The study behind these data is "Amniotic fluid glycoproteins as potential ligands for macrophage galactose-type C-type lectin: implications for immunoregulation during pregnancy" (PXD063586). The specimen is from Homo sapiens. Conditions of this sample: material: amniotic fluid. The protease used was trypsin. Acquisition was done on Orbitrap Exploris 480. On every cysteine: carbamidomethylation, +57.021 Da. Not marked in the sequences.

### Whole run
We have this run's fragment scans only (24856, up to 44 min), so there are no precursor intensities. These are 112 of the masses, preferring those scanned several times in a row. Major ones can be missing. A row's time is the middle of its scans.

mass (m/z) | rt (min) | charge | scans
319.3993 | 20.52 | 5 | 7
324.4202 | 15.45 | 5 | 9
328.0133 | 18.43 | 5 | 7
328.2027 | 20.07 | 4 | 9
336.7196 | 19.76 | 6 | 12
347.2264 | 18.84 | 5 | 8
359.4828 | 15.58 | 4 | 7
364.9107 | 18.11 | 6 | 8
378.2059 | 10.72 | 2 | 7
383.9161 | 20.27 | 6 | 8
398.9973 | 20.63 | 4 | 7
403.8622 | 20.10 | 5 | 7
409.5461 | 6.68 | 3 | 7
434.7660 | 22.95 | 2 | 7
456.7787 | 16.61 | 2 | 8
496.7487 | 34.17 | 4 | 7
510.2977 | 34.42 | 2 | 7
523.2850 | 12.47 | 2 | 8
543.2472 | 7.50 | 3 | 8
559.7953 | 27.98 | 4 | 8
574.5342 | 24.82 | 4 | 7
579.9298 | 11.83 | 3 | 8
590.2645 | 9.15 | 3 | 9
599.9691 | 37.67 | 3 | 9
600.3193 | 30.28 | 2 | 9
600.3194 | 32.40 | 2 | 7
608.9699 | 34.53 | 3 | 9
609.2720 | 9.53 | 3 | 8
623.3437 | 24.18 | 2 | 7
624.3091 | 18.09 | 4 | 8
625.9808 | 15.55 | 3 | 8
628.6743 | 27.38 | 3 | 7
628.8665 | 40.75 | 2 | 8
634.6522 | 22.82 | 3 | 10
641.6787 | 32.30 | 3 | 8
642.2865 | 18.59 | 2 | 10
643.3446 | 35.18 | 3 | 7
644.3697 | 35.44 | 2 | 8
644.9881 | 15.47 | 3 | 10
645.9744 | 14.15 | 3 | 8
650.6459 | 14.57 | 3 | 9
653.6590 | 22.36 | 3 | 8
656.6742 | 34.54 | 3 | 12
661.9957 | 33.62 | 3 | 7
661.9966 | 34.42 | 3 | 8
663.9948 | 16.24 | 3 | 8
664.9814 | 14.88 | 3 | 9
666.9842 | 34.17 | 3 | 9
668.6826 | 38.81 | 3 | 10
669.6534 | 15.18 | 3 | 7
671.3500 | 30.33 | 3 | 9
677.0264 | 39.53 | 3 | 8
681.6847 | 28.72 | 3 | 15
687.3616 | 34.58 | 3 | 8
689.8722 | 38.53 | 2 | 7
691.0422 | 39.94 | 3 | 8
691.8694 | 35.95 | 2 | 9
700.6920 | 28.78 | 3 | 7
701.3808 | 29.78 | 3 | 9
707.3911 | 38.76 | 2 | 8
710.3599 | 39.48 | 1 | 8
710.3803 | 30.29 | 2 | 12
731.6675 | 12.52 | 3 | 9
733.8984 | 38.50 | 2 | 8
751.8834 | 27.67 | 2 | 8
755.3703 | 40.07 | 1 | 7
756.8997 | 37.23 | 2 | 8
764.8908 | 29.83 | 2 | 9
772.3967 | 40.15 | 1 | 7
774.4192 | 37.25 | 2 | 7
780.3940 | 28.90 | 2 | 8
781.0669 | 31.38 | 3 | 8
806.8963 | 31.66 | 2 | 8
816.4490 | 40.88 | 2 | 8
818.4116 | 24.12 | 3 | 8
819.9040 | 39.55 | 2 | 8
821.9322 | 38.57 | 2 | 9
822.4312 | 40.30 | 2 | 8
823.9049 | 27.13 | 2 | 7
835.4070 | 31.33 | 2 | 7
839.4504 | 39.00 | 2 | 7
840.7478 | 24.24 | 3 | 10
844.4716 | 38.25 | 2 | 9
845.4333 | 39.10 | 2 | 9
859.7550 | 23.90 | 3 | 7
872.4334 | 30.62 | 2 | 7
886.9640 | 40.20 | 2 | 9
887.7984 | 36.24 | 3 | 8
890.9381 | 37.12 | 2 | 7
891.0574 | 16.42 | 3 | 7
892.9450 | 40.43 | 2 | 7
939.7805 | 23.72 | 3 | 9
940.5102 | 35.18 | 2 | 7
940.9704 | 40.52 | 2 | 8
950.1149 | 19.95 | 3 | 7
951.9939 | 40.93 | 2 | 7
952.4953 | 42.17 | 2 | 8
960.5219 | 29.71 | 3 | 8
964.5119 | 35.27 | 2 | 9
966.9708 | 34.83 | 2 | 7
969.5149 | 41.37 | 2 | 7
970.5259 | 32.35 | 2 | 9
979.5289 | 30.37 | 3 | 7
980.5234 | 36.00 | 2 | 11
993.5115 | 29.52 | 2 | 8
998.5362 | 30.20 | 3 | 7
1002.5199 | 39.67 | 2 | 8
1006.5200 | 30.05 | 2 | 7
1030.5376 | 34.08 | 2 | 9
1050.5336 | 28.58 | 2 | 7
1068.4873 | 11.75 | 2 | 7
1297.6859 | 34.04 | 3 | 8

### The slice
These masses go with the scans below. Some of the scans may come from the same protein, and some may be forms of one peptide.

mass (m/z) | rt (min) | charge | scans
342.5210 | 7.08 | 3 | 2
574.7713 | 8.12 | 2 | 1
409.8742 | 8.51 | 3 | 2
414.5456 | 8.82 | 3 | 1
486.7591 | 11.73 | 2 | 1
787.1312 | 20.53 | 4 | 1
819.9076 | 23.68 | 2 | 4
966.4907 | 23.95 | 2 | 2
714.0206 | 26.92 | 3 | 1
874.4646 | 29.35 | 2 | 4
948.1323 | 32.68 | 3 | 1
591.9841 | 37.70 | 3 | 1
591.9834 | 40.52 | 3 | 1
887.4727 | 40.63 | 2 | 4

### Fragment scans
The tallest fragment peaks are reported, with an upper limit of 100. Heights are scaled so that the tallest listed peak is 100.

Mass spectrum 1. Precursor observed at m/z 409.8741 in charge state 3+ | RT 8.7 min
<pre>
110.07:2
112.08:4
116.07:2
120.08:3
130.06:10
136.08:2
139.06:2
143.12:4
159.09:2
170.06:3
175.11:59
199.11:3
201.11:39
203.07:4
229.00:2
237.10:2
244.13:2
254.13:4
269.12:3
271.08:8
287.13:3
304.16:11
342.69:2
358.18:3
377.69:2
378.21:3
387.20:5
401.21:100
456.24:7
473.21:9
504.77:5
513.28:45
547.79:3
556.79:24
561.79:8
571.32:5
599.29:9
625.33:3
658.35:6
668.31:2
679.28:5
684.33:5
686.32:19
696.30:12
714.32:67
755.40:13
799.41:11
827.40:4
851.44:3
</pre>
Fragment annotation: y2 +ER = 304.16, y3 +P = 401.21, y3^2+ = 201.11, y5 +GI = 571.32, y6 +S = 658.35, y7 +P = 755.40, y7^2+ = 378.21, y9^2+ +NR = 513.28, y10^2+ +S = 556.79, b2 +DS = 203.07, b4 +NR = 473.21, b7 +PSG = 714.32, b8 +I = 827.40, y2-NH3 = 287.13, y9-NH3^2+ = 504.77, y10-H2O^2+ = 547.79, b7-H2O = 696.30, a7 = 686.32, a8 = 799.41, internal-SNR = 358.18
Putative IDs:
1. DSNRPSGIPER, probability 0.99
Source protein: Immunoglobulin lambda variable 3-9 (IGLV3-9, A0A075B6K5) (or a close relative)

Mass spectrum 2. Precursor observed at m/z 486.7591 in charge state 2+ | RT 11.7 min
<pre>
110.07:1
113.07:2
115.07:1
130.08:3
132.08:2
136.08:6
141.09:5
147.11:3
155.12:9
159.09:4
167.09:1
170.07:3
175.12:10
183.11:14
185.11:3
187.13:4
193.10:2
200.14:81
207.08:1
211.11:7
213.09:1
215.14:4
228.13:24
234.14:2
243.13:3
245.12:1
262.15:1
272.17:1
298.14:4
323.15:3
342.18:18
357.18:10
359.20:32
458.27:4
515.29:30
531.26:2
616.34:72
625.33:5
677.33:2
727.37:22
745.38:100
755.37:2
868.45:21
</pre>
Fragment annotation: y1 +R = 175.12, y2 +S = 262.15, y3 +P = 359.20, y4 +V = 458.27, y5 +G = 515.29, y6 +T = 616.34, y7 +E = 745.38, b2 +NL = 228.13, b3 +E = 357.18, y2-NH3 = 245.12, y3-NH3 = 342.18, y7-H2O = 727.37, b2-NH3 = 211.11, a2 = 200.14, internal-LE-CO = 215.14, internal-LE = 243.13
Putative IDs:
1. NLETGVPSR, probability 0.99
Source protein: Immunoglobulin kappa variable 1-33 (IGKV1-33, P01594)

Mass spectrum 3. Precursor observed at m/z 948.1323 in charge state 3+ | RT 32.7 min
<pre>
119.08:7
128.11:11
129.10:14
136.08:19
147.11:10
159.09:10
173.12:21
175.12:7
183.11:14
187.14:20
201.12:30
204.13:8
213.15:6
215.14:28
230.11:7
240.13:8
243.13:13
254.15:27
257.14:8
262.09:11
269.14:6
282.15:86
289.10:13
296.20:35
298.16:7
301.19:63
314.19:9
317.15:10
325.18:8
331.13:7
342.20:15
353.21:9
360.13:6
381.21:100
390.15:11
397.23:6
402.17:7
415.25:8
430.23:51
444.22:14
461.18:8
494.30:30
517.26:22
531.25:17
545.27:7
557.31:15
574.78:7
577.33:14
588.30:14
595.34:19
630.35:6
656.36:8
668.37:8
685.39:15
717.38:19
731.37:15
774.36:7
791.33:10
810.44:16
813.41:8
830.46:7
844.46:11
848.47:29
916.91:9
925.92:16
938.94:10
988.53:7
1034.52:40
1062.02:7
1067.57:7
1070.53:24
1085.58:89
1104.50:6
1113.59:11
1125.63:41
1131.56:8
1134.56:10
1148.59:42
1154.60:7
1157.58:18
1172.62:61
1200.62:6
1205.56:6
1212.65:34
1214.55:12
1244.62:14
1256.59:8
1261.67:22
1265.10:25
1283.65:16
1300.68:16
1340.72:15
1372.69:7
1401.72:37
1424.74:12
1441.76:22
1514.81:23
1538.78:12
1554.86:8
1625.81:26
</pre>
Fragment annotation: y1 +K = 147.11, y3 +PG = 301.19, y6 +QQK = 685.39, y7 +Y = 848.47, y9 +NW = 1148.59, y10 +L = 1261.67, y11 +Y = 1424.74, y12 +N = 1538.78, y13 +S = 1625.81, y13^2+ = 813.41, y18^2+ = 1070.53, y19^2+ +Q = 1134.56, y21^2+ +TC = 1265.10, b2 +VT = 201.12, b4 +IT = 415.25, b10 = 1104.50, y6-NH3 = 668.37, y9-NH3 = 1131.56, y18-NH3^2+ = 1062.02, y20-H2O^2+ = 1205.56, y21-NH3^2+ = 1256.59, b2-H2O = 183.11, b3-H2O = 296.20, internal-SQD = 331.13, internal-CQA = 360.13, internal-TCQ = 390.15, internal-TCQA = 461.18, immonium Y = 136.08, immonium W = 159.09
Putative IDs:
1. VTITCQASQDISNYLNWYQQKPGK, probability 0.99
Source protein: Immunoglobulin kappa variable 1-33 (IGKV1-33, P01594)

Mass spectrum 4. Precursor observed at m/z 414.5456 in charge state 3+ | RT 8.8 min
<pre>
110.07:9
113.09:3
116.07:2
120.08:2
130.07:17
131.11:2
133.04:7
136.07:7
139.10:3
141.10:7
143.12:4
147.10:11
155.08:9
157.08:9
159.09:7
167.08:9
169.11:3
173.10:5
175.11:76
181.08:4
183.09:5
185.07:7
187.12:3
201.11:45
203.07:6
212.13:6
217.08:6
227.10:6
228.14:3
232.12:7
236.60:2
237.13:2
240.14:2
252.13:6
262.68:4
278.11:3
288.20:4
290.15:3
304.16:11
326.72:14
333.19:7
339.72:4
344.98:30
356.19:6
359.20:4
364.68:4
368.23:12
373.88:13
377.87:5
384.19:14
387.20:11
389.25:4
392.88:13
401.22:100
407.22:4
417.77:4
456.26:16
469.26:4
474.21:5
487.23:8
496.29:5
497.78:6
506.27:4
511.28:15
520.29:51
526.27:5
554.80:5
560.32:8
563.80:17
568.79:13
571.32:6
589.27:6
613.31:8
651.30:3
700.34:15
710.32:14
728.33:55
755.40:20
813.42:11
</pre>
Relative to scan 1, this peptide measures about 14.01 Da heavier. Shared peaks include scan 1's b2, y2, y3, y3^2+, y5 and y7. Shifted by that mass, divided by the ion's charge: that scan's b4 to 487.23, b7 to 728.33, y9^2+ to 520.29, y10^2+ to 563.80.
Fragment annotation: y2 +ER = 304.16, y3 +P = 401.22, y3^2+ = 201.11, y5 +GI = 571.32, y7 +PS = 755.40, y9^2+ +NR[+14.0157] = 520.29, y10^2+ +S = 563.80, b2 +DS = 203.07, b4 +NR[+14.0157] = 487.23, b7 +PSG = 728.33, b7^2+ = 364.68, y3-NH3 = 384.19, y4-H2O = 496.29, y9-H2O^2+ = 511.28, y10-H2O^2+ = 554.80, b7-H2O = 710.32, a7 = 700.34, internal-PE = 227.10
Putative IDs:
1. DSNR[+14.0157]PSGIPER, probability 0.65
Source protein: Immunoglobulin lambda variable 3-9 (IGLV3-9, A0A075B6K5) (or a close relative), if the peptide is right

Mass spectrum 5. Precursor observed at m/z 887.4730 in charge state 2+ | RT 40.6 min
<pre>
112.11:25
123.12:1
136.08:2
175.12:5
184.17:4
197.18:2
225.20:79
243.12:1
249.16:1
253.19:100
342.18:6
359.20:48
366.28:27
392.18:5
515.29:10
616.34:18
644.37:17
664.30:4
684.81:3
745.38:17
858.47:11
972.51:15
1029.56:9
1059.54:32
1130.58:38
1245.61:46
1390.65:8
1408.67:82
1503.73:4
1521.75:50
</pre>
Compared with scan 2, the neutral mass is about 801.43 Da heavier. Recurring here: that scan's y1, y3, y5, y6 and y7. Moved by the same mass: scan 2's b2 to 1029.56 (b9 here).
Fragment annotation: y1 +R = 175.12, y3 +PS = 359.20, y5 +GV = 515.29, y6 +T = 616.34, y7 +E = 745.38, y8 +L = 858.47, y9 +N = 972.51, y10 +S = 1059.54, y11 +A = 1130.58, y12 +D = 1245.61, y13 +Y = 1408.67, y14 +I = 1521.75, b2 +[+26.0157]-LL = 253.19, b3 +I = 366.28, b5 +YD = 644.37, b9 = 1029.56, y3-NH3 = 342.18, y13-H2O = 1390.65, y14-H2O = 1503.73, a1 = 112.11, a2 = 225.20, internal-IYD = 392.18, immonium Y = 136.08
Putative IDs:
1. [+26.0157]-LLIYDASNLETGVPSR, probability 0.80
Source protein: Immunoglobulin kappa variable 1-33 (IGKV1-33, P01594), if the peptide is right

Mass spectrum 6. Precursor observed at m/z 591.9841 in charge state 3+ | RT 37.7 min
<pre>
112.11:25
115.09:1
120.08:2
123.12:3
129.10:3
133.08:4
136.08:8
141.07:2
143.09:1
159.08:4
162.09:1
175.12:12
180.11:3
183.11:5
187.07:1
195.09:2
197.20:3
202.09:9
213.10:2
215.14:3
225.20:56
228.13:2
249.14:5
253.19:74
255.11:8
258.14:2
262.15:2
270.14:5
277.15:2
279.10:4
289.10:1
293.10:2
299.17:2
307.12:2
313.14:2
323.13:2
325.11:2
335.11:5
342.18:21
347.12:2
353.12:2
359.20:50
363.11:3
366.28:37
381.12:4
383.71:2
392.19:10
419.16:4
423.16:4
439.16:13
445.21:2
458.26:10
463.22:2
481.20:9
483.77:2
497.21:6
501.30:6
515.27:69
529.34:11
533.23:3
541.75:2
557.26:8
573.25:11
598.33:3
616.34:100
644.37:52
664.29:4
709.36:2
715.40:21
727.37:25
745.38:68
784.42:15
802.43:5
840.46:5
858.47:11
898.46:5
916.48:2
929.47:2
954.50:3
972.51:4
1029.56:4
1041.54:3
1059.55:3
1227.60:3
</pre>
Relative to scan 2, the neutral mass is about 801.43 Da heavier. The peaks in common include that scan's y1, y2, y3, y6 and y7. Moved by the same mass: scan 2's b2 to 1029.56 (b9 here).
Fragment annotation: y1 +R = 175.12, y2 +S = 262.15, y3 +P = 359.20, y3^2+ = 180.11, y6 +TGV = 616.34, y7 +E = 745.38, y8 +L = 858.47, y9 +N = 972.51, y10 +S = 1059.55, b2 +[+26.0157]-LL = 253.19, b3 +I = 366.28, b4 +Y = 529.34, b5 +D = 644.37, b6 +A = 715.40, b7 +S = 802.43, b8 +N = 916.48, b9 +L = 1029.56, y3-NH3 = 342.18, y5-H2O^2+ = 249.14, y6-H2O = 598.33, y7-H2O = 727.37, y8-H2O = 840.46, y9-H2O = 954.50, y10-H2O = 1041.54, y12-H2O = 1227.60, b7-H2O = 784.42, b8-H2O = 898.46, a1 = 112.11, a2 = 225.20, internal-DA = 187.07, internal-NL = 228.13, internal-TGV = 258.14, internal-IY = 277.15, internal-YD = 279.10, internal-IYDA = 463.22, immonium Y = 136.08
Putative IDs:
1. [+26.0157]-LLIYDASNLETGVPSR, probability 0.90
Source protein: Immunoglobulin kappa variable 1-33 (IGKV1-33, P01594)

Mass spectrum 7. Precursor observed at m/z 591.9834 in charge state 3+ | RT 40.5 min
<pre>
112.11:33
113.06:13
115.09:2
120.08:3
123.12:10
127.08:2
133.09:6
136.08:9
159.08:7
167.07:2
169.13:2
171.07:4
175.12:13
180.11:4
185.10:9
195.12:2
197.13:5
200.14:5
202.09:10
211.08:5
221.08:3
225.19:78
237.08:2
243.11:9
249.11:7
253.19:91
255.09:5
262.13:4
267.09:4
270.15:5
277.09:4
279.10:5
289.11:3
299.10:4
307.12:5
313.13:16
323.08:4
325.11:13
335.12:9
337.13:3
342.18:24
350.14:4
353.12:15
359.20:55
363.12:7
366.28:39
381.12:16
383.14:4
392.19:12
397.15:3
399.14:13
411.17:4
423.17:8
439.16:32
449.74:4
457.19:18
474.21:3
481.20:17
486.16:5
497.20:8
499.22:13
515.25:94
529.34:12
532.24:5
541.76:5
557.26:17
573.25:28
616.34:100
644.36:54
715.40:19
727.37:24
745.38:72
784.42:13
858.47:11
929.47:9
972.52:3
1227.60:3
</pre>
The same precursor as scan 6, but 3 min later. Shared peaks include scan 6's b6, y1, y3, y3^2+, y6, y7, y8 and y9.
Fragment annotation: y1 +R = 175.12, y3 +PS = 359.20, y3^2+ = 180.11, y6 +TGV = 616.34, y7 +E = 745.38, y8 +L = 858.47, y9 +N = 972.52, b2 +[+26.0157]-LL = 253.19, b3 +I = 366.28, b4 +Y = 529.34, b5 +D = 644.36, b6 +A = 715.40, y3-NH3 = 342.18, y7-H2O = 727.37, y12-H2O = 1227.60, b7-H2O = 784.42, a1 = 112.11, internal-VP-CO = 169.13, internal-VP = 197.13, internal-YD = 279.10, internal-YDA = 350.14, immonium Y = 136.08
Putative IDs:
1. [+26.0157]-LLIYDASNLETGVPSR, probability 0.90
Source protein: Immunoglobulin kappa variable 1-33 (IGKV1-33, P01594)

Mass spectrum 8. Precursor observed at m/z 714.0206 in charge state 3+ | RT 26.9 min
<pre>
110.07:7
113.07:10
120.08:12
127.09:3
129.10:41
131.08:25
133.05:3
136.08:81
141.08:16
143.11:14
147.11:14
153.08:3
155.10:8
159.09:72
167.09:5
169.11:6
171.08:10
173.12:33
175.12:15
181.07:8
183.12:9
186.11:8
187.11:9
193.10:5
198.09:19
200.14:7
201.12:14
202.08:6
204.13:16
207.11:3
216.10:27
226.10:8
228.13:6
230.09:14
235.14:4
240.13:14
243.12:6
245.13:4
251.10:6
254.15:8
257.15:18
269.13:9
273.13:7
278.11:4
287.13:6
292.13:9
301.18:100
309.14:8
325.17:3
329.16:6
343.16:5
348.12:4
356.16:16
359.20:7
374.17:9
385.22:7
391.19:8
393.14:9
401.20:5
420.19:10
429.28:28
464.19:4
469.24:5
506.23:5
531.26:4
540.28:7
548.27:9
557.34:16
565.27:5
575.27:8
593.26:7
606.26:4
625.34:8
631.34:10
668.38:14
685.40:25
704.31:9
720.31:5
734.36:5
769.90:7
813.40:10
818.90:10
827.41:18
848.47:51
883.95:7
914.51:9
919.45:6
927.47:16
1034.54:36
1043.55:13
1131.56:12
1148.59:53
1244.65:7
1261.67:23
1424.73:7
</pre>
Relative to scan 3, this peptide measures about 702.34 Da lighter. Recurring here: that scan's y3, y6, y7, y9, y10, y11 and y13^2+.
Fragment annotation: y2 +GK = 204.13, y3 +P = 301.18, y5 +QK = 557.34, y6 +Q = 685.40, y7 +Y = 848.47, y8 +W = 1034.54, y9 +N = 1148.59, y10 +L = 1261.67, y10^2+ = 631.34, y11 +Y = 1424.73, y12^2+ +N = 769.90, y13^2+ +S = 813.40, y15^2+ +DI = 927.47, b3 +ASQ = 287.13, y2-NH3 = 187.11, y6-NH3 = 668.38, y9-NH3 = 1131.56, y10-NH3 = 1244.65, b3-H2O = 269.13, a2 = 131.08, internal-LN-CO = 200.14, internal-IS = 201.12, internal-SN = 202.08, internal-SQ = 216.10, internal-LN = 228.13, internal-NY = 278.11, internal-YQ = 292.13, internal-YQQ = 420.19, internal-NWY = 464.19, internal-WYQQ = 606.26, immonium Y = 136.08
Putative IDs:
1. ASQDISNYLNWYQQKPGK, probability 0.99
Source protein: Immunoglobulin kappa variable 1-33 (IGKV1-33, P01594)

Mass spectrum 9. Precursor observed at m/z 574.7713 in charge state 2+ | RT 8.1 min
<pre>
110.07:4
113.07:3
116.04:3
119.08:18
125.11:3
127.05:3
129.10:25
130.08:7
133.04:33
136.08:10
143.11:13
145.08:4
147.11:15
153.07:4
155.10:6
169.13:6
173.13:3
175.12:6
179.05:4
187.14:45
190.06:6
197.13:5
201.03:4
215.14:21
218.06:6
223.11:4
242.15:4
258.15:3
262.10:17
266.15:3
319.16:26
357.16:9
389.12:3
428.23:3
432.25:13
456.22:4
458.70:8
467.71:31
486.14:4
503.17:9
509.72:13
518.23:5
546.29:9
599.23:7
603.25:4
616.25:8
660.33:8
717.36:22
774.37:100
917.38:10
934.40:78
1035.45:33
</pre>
Fragment annotation: y1 +K = 147.11, y3 +GS[+27.9949] = 319.16, y4 +I = 432.25, y5 +N = 546.29, y6 +N = 660.33, y7 +G = 717.36, y8 +G = 774.37, y9 +C = 934.40, y9^2+ = 467.71, y10 +T = 1035.45, y10^2+ = 518.23, b2 +IT = 215.14, y1-H2O = 129.10, y9-NH3 = 917.38, y9-H2O^2+ = 458.70, b2-H2O = 197.13, b3-H2O = 357.16, a2 = 187.14, internal-CG-CO = 190.06, internal-CG = 218.06, internal-CGGN = 389.12, immonium C(cam) = 133.04
Putative IDs:
1. ITCGGNNIGS[+27.9949]K, probability 0.90
Source protein: Immunoglobulin lambda variable 3-9 (IGLV3-9, A0A075B6K5) (or a close relative)

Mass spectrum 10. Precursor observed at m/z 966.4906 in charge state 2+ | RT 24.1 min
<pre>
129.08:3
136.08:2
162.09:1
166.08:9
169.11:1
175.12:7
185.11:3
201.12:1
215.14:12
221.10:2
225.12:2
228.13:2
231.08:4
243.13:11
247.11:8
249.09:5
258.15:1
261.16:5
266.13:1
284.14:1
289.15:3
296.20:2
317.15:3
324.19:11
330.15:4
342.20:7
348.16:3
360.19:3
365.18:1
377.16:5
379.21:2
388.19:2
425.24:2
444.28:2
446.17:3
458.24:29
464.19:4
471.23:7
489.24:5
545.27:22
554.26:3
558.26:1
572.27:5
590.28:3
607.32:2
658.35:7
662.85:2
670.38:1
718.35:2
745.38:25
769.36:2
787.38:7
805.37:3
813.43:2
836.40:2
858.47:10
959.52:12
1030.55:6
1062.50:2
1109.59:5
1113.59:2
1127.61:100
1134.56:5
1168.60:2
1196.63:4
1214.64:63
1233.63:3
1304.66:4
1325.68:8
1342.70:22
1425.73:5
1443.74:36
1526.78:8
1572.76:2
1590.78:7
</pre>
Fragment annotation: y1 +R = 175.12, y4 +PGE = 458.24, y5 +S = 545.27, y6 +L = 658.35, y7 +S = 745.38, y8 +L = 858.47, y9 +T = 959.52, y10 +A = 1030.55, y11 +P = 1127.61, y12 +S = 1214.64, y13 +Q = 1342.70, y14 +T = 1443.74, y15 +M[+15.9949] = 1590.78, b2 +EI = 243.13, b3 +V = 342.20, b4 +M[+15.9949] = 489.24, b5 +T = 590.28, b6 +Q = 718.35, b7 +S = 805.37, y11-H2O = 1109.59, y12-H2O = 1196.63, y13-NH3 = 1325.68, y13-H2O^2+ = 662.85, y14-H2O = 1425.73, y15-CH4SO = 1526.78, y15-H2O = 1572.76, b2-H2O = 225.12, b3-H2O = 324.19, b4-CH4SO = 425.24, b4-H2O = 471.23, b5-H2O = 572.27, a2 = 215.14, internal-LS = 201.12, internal-M[+15.9949]T-CO = 221.10, internal-M[+15.9949]T-H2O = 231.08, internal-VM[+15.9949] = 247.11, internal-M[+15.9949]T = 249.09, internal-TQS = 317.15, internal-VM[+15.9949]T-H2O = 330.15, internal-VM[+15.9949]T = 348.16
Putative IDs:
1. EIVM[+15.9949]TQSPATLSLSPGER, probability 0.99
Source protein: Immunoglobulin kappa variable 3D-7 (IGKV3D-7, A0A0C4DH55)

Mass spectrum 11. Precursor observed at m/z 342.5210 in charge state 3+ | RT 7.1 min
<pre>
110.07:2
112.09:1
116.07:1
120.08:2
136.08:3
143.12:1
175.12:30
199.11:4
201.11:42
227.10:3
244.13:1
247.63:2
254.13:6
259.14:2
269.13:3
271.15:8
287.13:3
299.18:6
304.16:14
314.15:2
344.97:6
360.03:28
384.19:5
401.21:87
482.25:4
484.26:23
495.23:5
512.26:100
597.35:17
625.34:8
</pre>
Relative to scan 1, the neutral mass is about 202.06 Da lighter. The peaks in common include scan 1's y2, y3 and y3^2+. Shifted by that mass: scan 1's b4 to 271.15 (b2 here), b7 to 512.26 (b5 here), b8 to 625.34 (b6 here).
Fragment annotation: y1 +R = 175.12, y2 +E = 304.16, y3 +P = 401.21, y3^2+ = 201.11, b2 +NR = 271.15, b5 +PSG = 512.26, b6 +I = 625.34, y2-NH3 = 287.13, y3-NH3 = 384.19, b2-NH3 = 254.13, b5-NH3 = 495.23, b5-H2O^2+ = 247.63, a5 = 484.26, a6 = 597.35, internal-PE-CO = 199.11, internal-PE = 227.10, immonium R-NH3 = 112.09
Putative IDs:
1. NRPSGIPER, probability 0.99
Source protein: Immunoglobulin lambda variable 3-9 (IGLV3-9, A0A075B6K5) (or a close relative)

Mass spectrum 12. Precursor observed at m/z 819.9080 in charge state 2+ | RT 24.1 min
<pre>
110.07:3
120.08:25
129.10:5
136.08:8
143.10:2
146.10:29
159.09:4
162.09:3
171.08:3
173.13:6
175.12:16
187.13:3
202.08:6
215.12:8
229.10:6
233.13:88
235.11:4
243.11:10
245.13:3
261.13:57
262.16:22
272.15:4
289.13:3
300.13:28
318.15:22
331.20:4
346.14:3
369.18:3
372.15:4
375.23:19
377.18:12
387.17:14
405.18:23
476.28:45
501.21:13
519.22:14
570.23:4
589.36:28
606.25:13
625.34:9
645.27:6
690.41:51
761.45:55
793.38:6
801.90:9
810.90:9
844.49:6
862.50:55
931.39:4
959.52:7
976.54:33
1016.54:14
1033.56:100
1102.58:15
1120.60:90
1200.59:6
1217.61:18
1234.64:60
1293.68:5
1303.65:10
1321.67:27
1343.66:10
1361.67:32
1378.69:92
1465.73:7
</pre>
Fragment annotation: y1 +R = 175.12, y3 +IS = 375.23, y4 +T = 476.28, y6 +TL = 690.41, y7 +A = 761.45, y8 +T = 862.50, y9 +N = 976.54, y10 +G = 1033.56, y11 +S = 1120.60, y12 +N = 1234.64, y13 +S = 1321.67, y14 +G = 1378.69, y15 +S = 1465.73, b2 +[+26.0157]-FS = 261.13, b3 +G = 318.15, b4 +S = 405.18, b5 +N = 519.22, b6 +S = 606.25, y2-NH3 = 245.13, y8-H2O = 844.49, y9-NH3 = 959.52, y10-NH3 = 1016.54, y11-H2O = 1102.58, y12-NH3 = 1217.61, y13-H2O = 1303.65, y14-NH3 = 1361.67, b2-H2O = 243.11, b3-H2O = 300.13, b4-H2O = 387.17, b5-H2O = 501.21, b10-H2O = 931.39, a1 = 146.10, a2 = 233.13, a4 = 377.18, prec-H2O^2+ = 810.90, internal-SN = 202.08, internal-SGSN = 346.14, immonium F = 120.08
Putative IDs:
1. [+26.0157]-FSGSNSGNTATLTISR, probability 0.85
Source protein: Immunoglobulin lambda variable 3-9 (IGLV3-9, A0A075B6K5) (or a close relative)

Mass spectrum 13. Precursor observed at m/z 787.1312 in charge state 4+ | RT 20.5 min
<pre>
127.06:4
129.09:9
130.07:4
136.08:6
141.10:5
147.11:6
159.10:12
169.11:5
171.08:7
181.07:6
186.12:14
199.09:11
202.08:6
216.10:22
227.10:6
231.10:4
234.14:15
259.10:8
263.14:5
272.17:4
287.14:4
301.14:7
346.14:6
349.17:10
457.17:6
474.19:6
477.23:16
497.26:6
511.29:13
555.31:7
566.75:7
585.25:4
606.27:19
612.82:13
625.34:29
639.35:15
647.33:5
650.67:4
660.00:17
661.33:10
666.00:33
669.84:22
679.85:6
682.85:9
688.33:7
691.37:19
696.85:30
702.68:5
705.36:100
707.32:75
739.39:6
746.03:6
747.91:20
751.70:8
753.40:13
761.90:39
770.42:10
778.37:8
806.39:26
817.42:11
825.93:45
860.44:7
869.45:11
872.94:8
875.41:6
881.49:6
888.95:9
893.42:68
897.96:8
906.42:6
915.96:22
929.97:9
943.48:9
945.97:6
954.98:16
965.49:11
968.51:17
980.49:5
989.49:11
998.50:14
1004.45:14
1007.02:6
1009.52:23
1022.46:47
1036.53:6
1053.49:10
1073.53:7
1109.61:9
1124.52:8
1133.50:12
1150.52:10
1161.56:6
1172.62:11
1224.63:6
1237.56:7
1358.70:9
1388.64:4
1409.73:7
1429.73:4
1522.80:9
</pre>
Fragment annotation: y2 +PR = 272.17, y6 = 625.34, y8 +QK = 881.49, y10 +YQ = 1172.62, y11 +W = 1358.70, y11^2+ = 679.85, b11 = 1161.56, b17^2+ = 893.42, immonium Y = 136.08
Putative IDs:
1. ATLSCRASQSVSSSYLSWYQQKPGQAPR with an M+2 precursor, probability 0.35
2. ATLSCRASQ[+0.9840]SVSSSYLSWYQQKPGQAPR with an M+1 precursor, probability 0.05
Deamidation and a 13C precursor both add about 1 Da.
Source protein: Immunoglobulin kappa variable 3D-7 (IGKV3D-7, A0A0C4DH55), if the peptide is right

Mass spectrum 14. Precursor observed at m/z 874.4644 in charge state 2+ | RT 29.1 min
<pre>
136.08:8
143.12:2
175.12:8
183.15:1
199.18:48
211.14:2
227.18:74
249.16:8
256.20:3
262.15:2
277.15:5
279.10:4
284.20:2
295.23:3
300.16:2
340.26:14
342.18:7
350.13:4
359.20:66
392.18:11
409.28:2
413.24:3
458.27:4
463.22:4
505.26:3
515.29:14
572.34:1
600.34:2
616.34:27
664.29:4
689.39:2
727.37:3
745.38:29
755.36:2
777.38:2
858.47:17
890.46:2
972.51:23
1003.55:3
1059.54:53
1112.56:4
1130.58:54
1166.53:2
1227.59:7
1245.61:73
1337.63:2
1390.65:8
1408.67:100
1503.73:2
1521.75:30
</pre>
Relative to scan 7, this peptide measures about 26.01 Da lighter. The peaks in common include that scan's y1, y3, y6, y7, y8 and y9. Shifted by that mass: scan 7's b2 to 227.18, b3 to 340.26, b6 to 689.39.
Fragment annotation: y1 +R = 175.12, y2 +S = 262.15, y3 +P = 359.20, y4 +V = 458.27, y5 +G = 515.29, y6 +T = 616.34, y7 +E = 745.38, y8 +L = 858.47, y9 +N = 972.51, y10 +S = 1059.54, y11 +A = 1130.58, y12 +D = 1245.61, y13 +Y = 1408.67, y14 +I = 1521.75, b2 +LL = 227.18, b3 +I = 340.26, b6 +YDA = 689.39, b8 +SN = 890.46, b9 +L = 1003.55, y3-NH3 = 342.18, y7-H2O = 727.37, y11-H2O = 1112.56, y12-H2O = 1227.59, y13-H2O = 1390.65, y14-H2O = 1503.73, b5-H2O = 600.34, a2 = 199.18, internal-IY-CO = 249.16, internal-IY = 277.15, internal-YD = 279.10, internal-YDA = 350.13, internal-IYD = 392.18, internal-IYDA = 463.22, immonium Y = 136.08
Putative IDs:
1. LLIYDASNLETGVPSR, probability 0.99
Source protein: Immunoglobulin kappa variable 1-33 (IGKV1-33, P01594)

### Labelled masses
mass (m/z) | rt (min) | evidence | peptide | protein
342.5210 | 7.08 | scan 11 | NRPSGIPER | IGLV3-9 (or a close relative)
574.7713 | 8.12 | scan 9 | ITCGGNNIGS[+27.9949]K | IGLV3-9 (or a close relative)
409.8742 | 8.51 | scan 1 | DSNRPSGIPER | IGLV3-9 (or a close relative)
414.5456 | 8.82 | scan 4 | DSNR[+14.0157]PSGIPER (uncertain) | IGLV3-9 (or a close relative), if the peptide is right
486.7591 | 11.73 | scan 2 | NLETGVPSR | IGKV1-33
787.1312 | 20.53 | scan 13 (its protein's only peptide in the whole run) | ATLSCRASQSVSSSYLSWYQQKPGQAPR with an M+2 precursor (only a guess) | IGKV3D-7, if the peptide is right (rests on one peptide)
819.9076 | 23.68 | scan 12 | [+26.0157]-FSGSNSGNTATLTISR | IGLV3-9 (or a close relative)
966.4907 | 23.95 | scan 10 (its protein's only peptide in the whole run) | EIVM[+15.9949]TQSPATLSLSPGER | IGKV3D-7 (rests on one peptide)
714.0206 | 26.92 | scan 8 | ASQDISNYLNWYQQKPGK | IGKV1-33
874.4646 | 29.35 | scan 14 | LLIYDASNLETGVPSR | IGKV1-33
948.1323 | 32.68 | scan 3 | VTITCQASQDISNYLNWYQQKPGK | IGKV1-33
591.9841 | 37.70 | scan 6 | [+26.0157]-LLIYDASNLETGVPSR | IGKV1-33
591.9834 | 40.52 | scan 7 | [+26.0157]-LLIYDASNLETGVPSR | IGKV1-33
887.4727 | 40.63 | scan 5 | [+26.0157]-LLIYDASNLETGVPSR (uncertain) | IGKV1-33, if the peptide is right

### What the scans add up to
- Scans 1, 9, 11 and 12: 4 peptides of Immunoglobulin lambda variable 3-9 (IGLV3-9, A0A075B6K5). These scans cover residues 39-49 and 69-95 of its 115 residues. Each could also come from a close relative. Scan 4 may belong here too.
- Scans 2, 3, 6, 7, 8 and 14: 4 peptides of Immunoglobulin kappa variable 1-33 (IGKV1-33, P01594). These scans cover residues 41-64 and 68-83 of its 117 residues. Scan 5 may belong here too.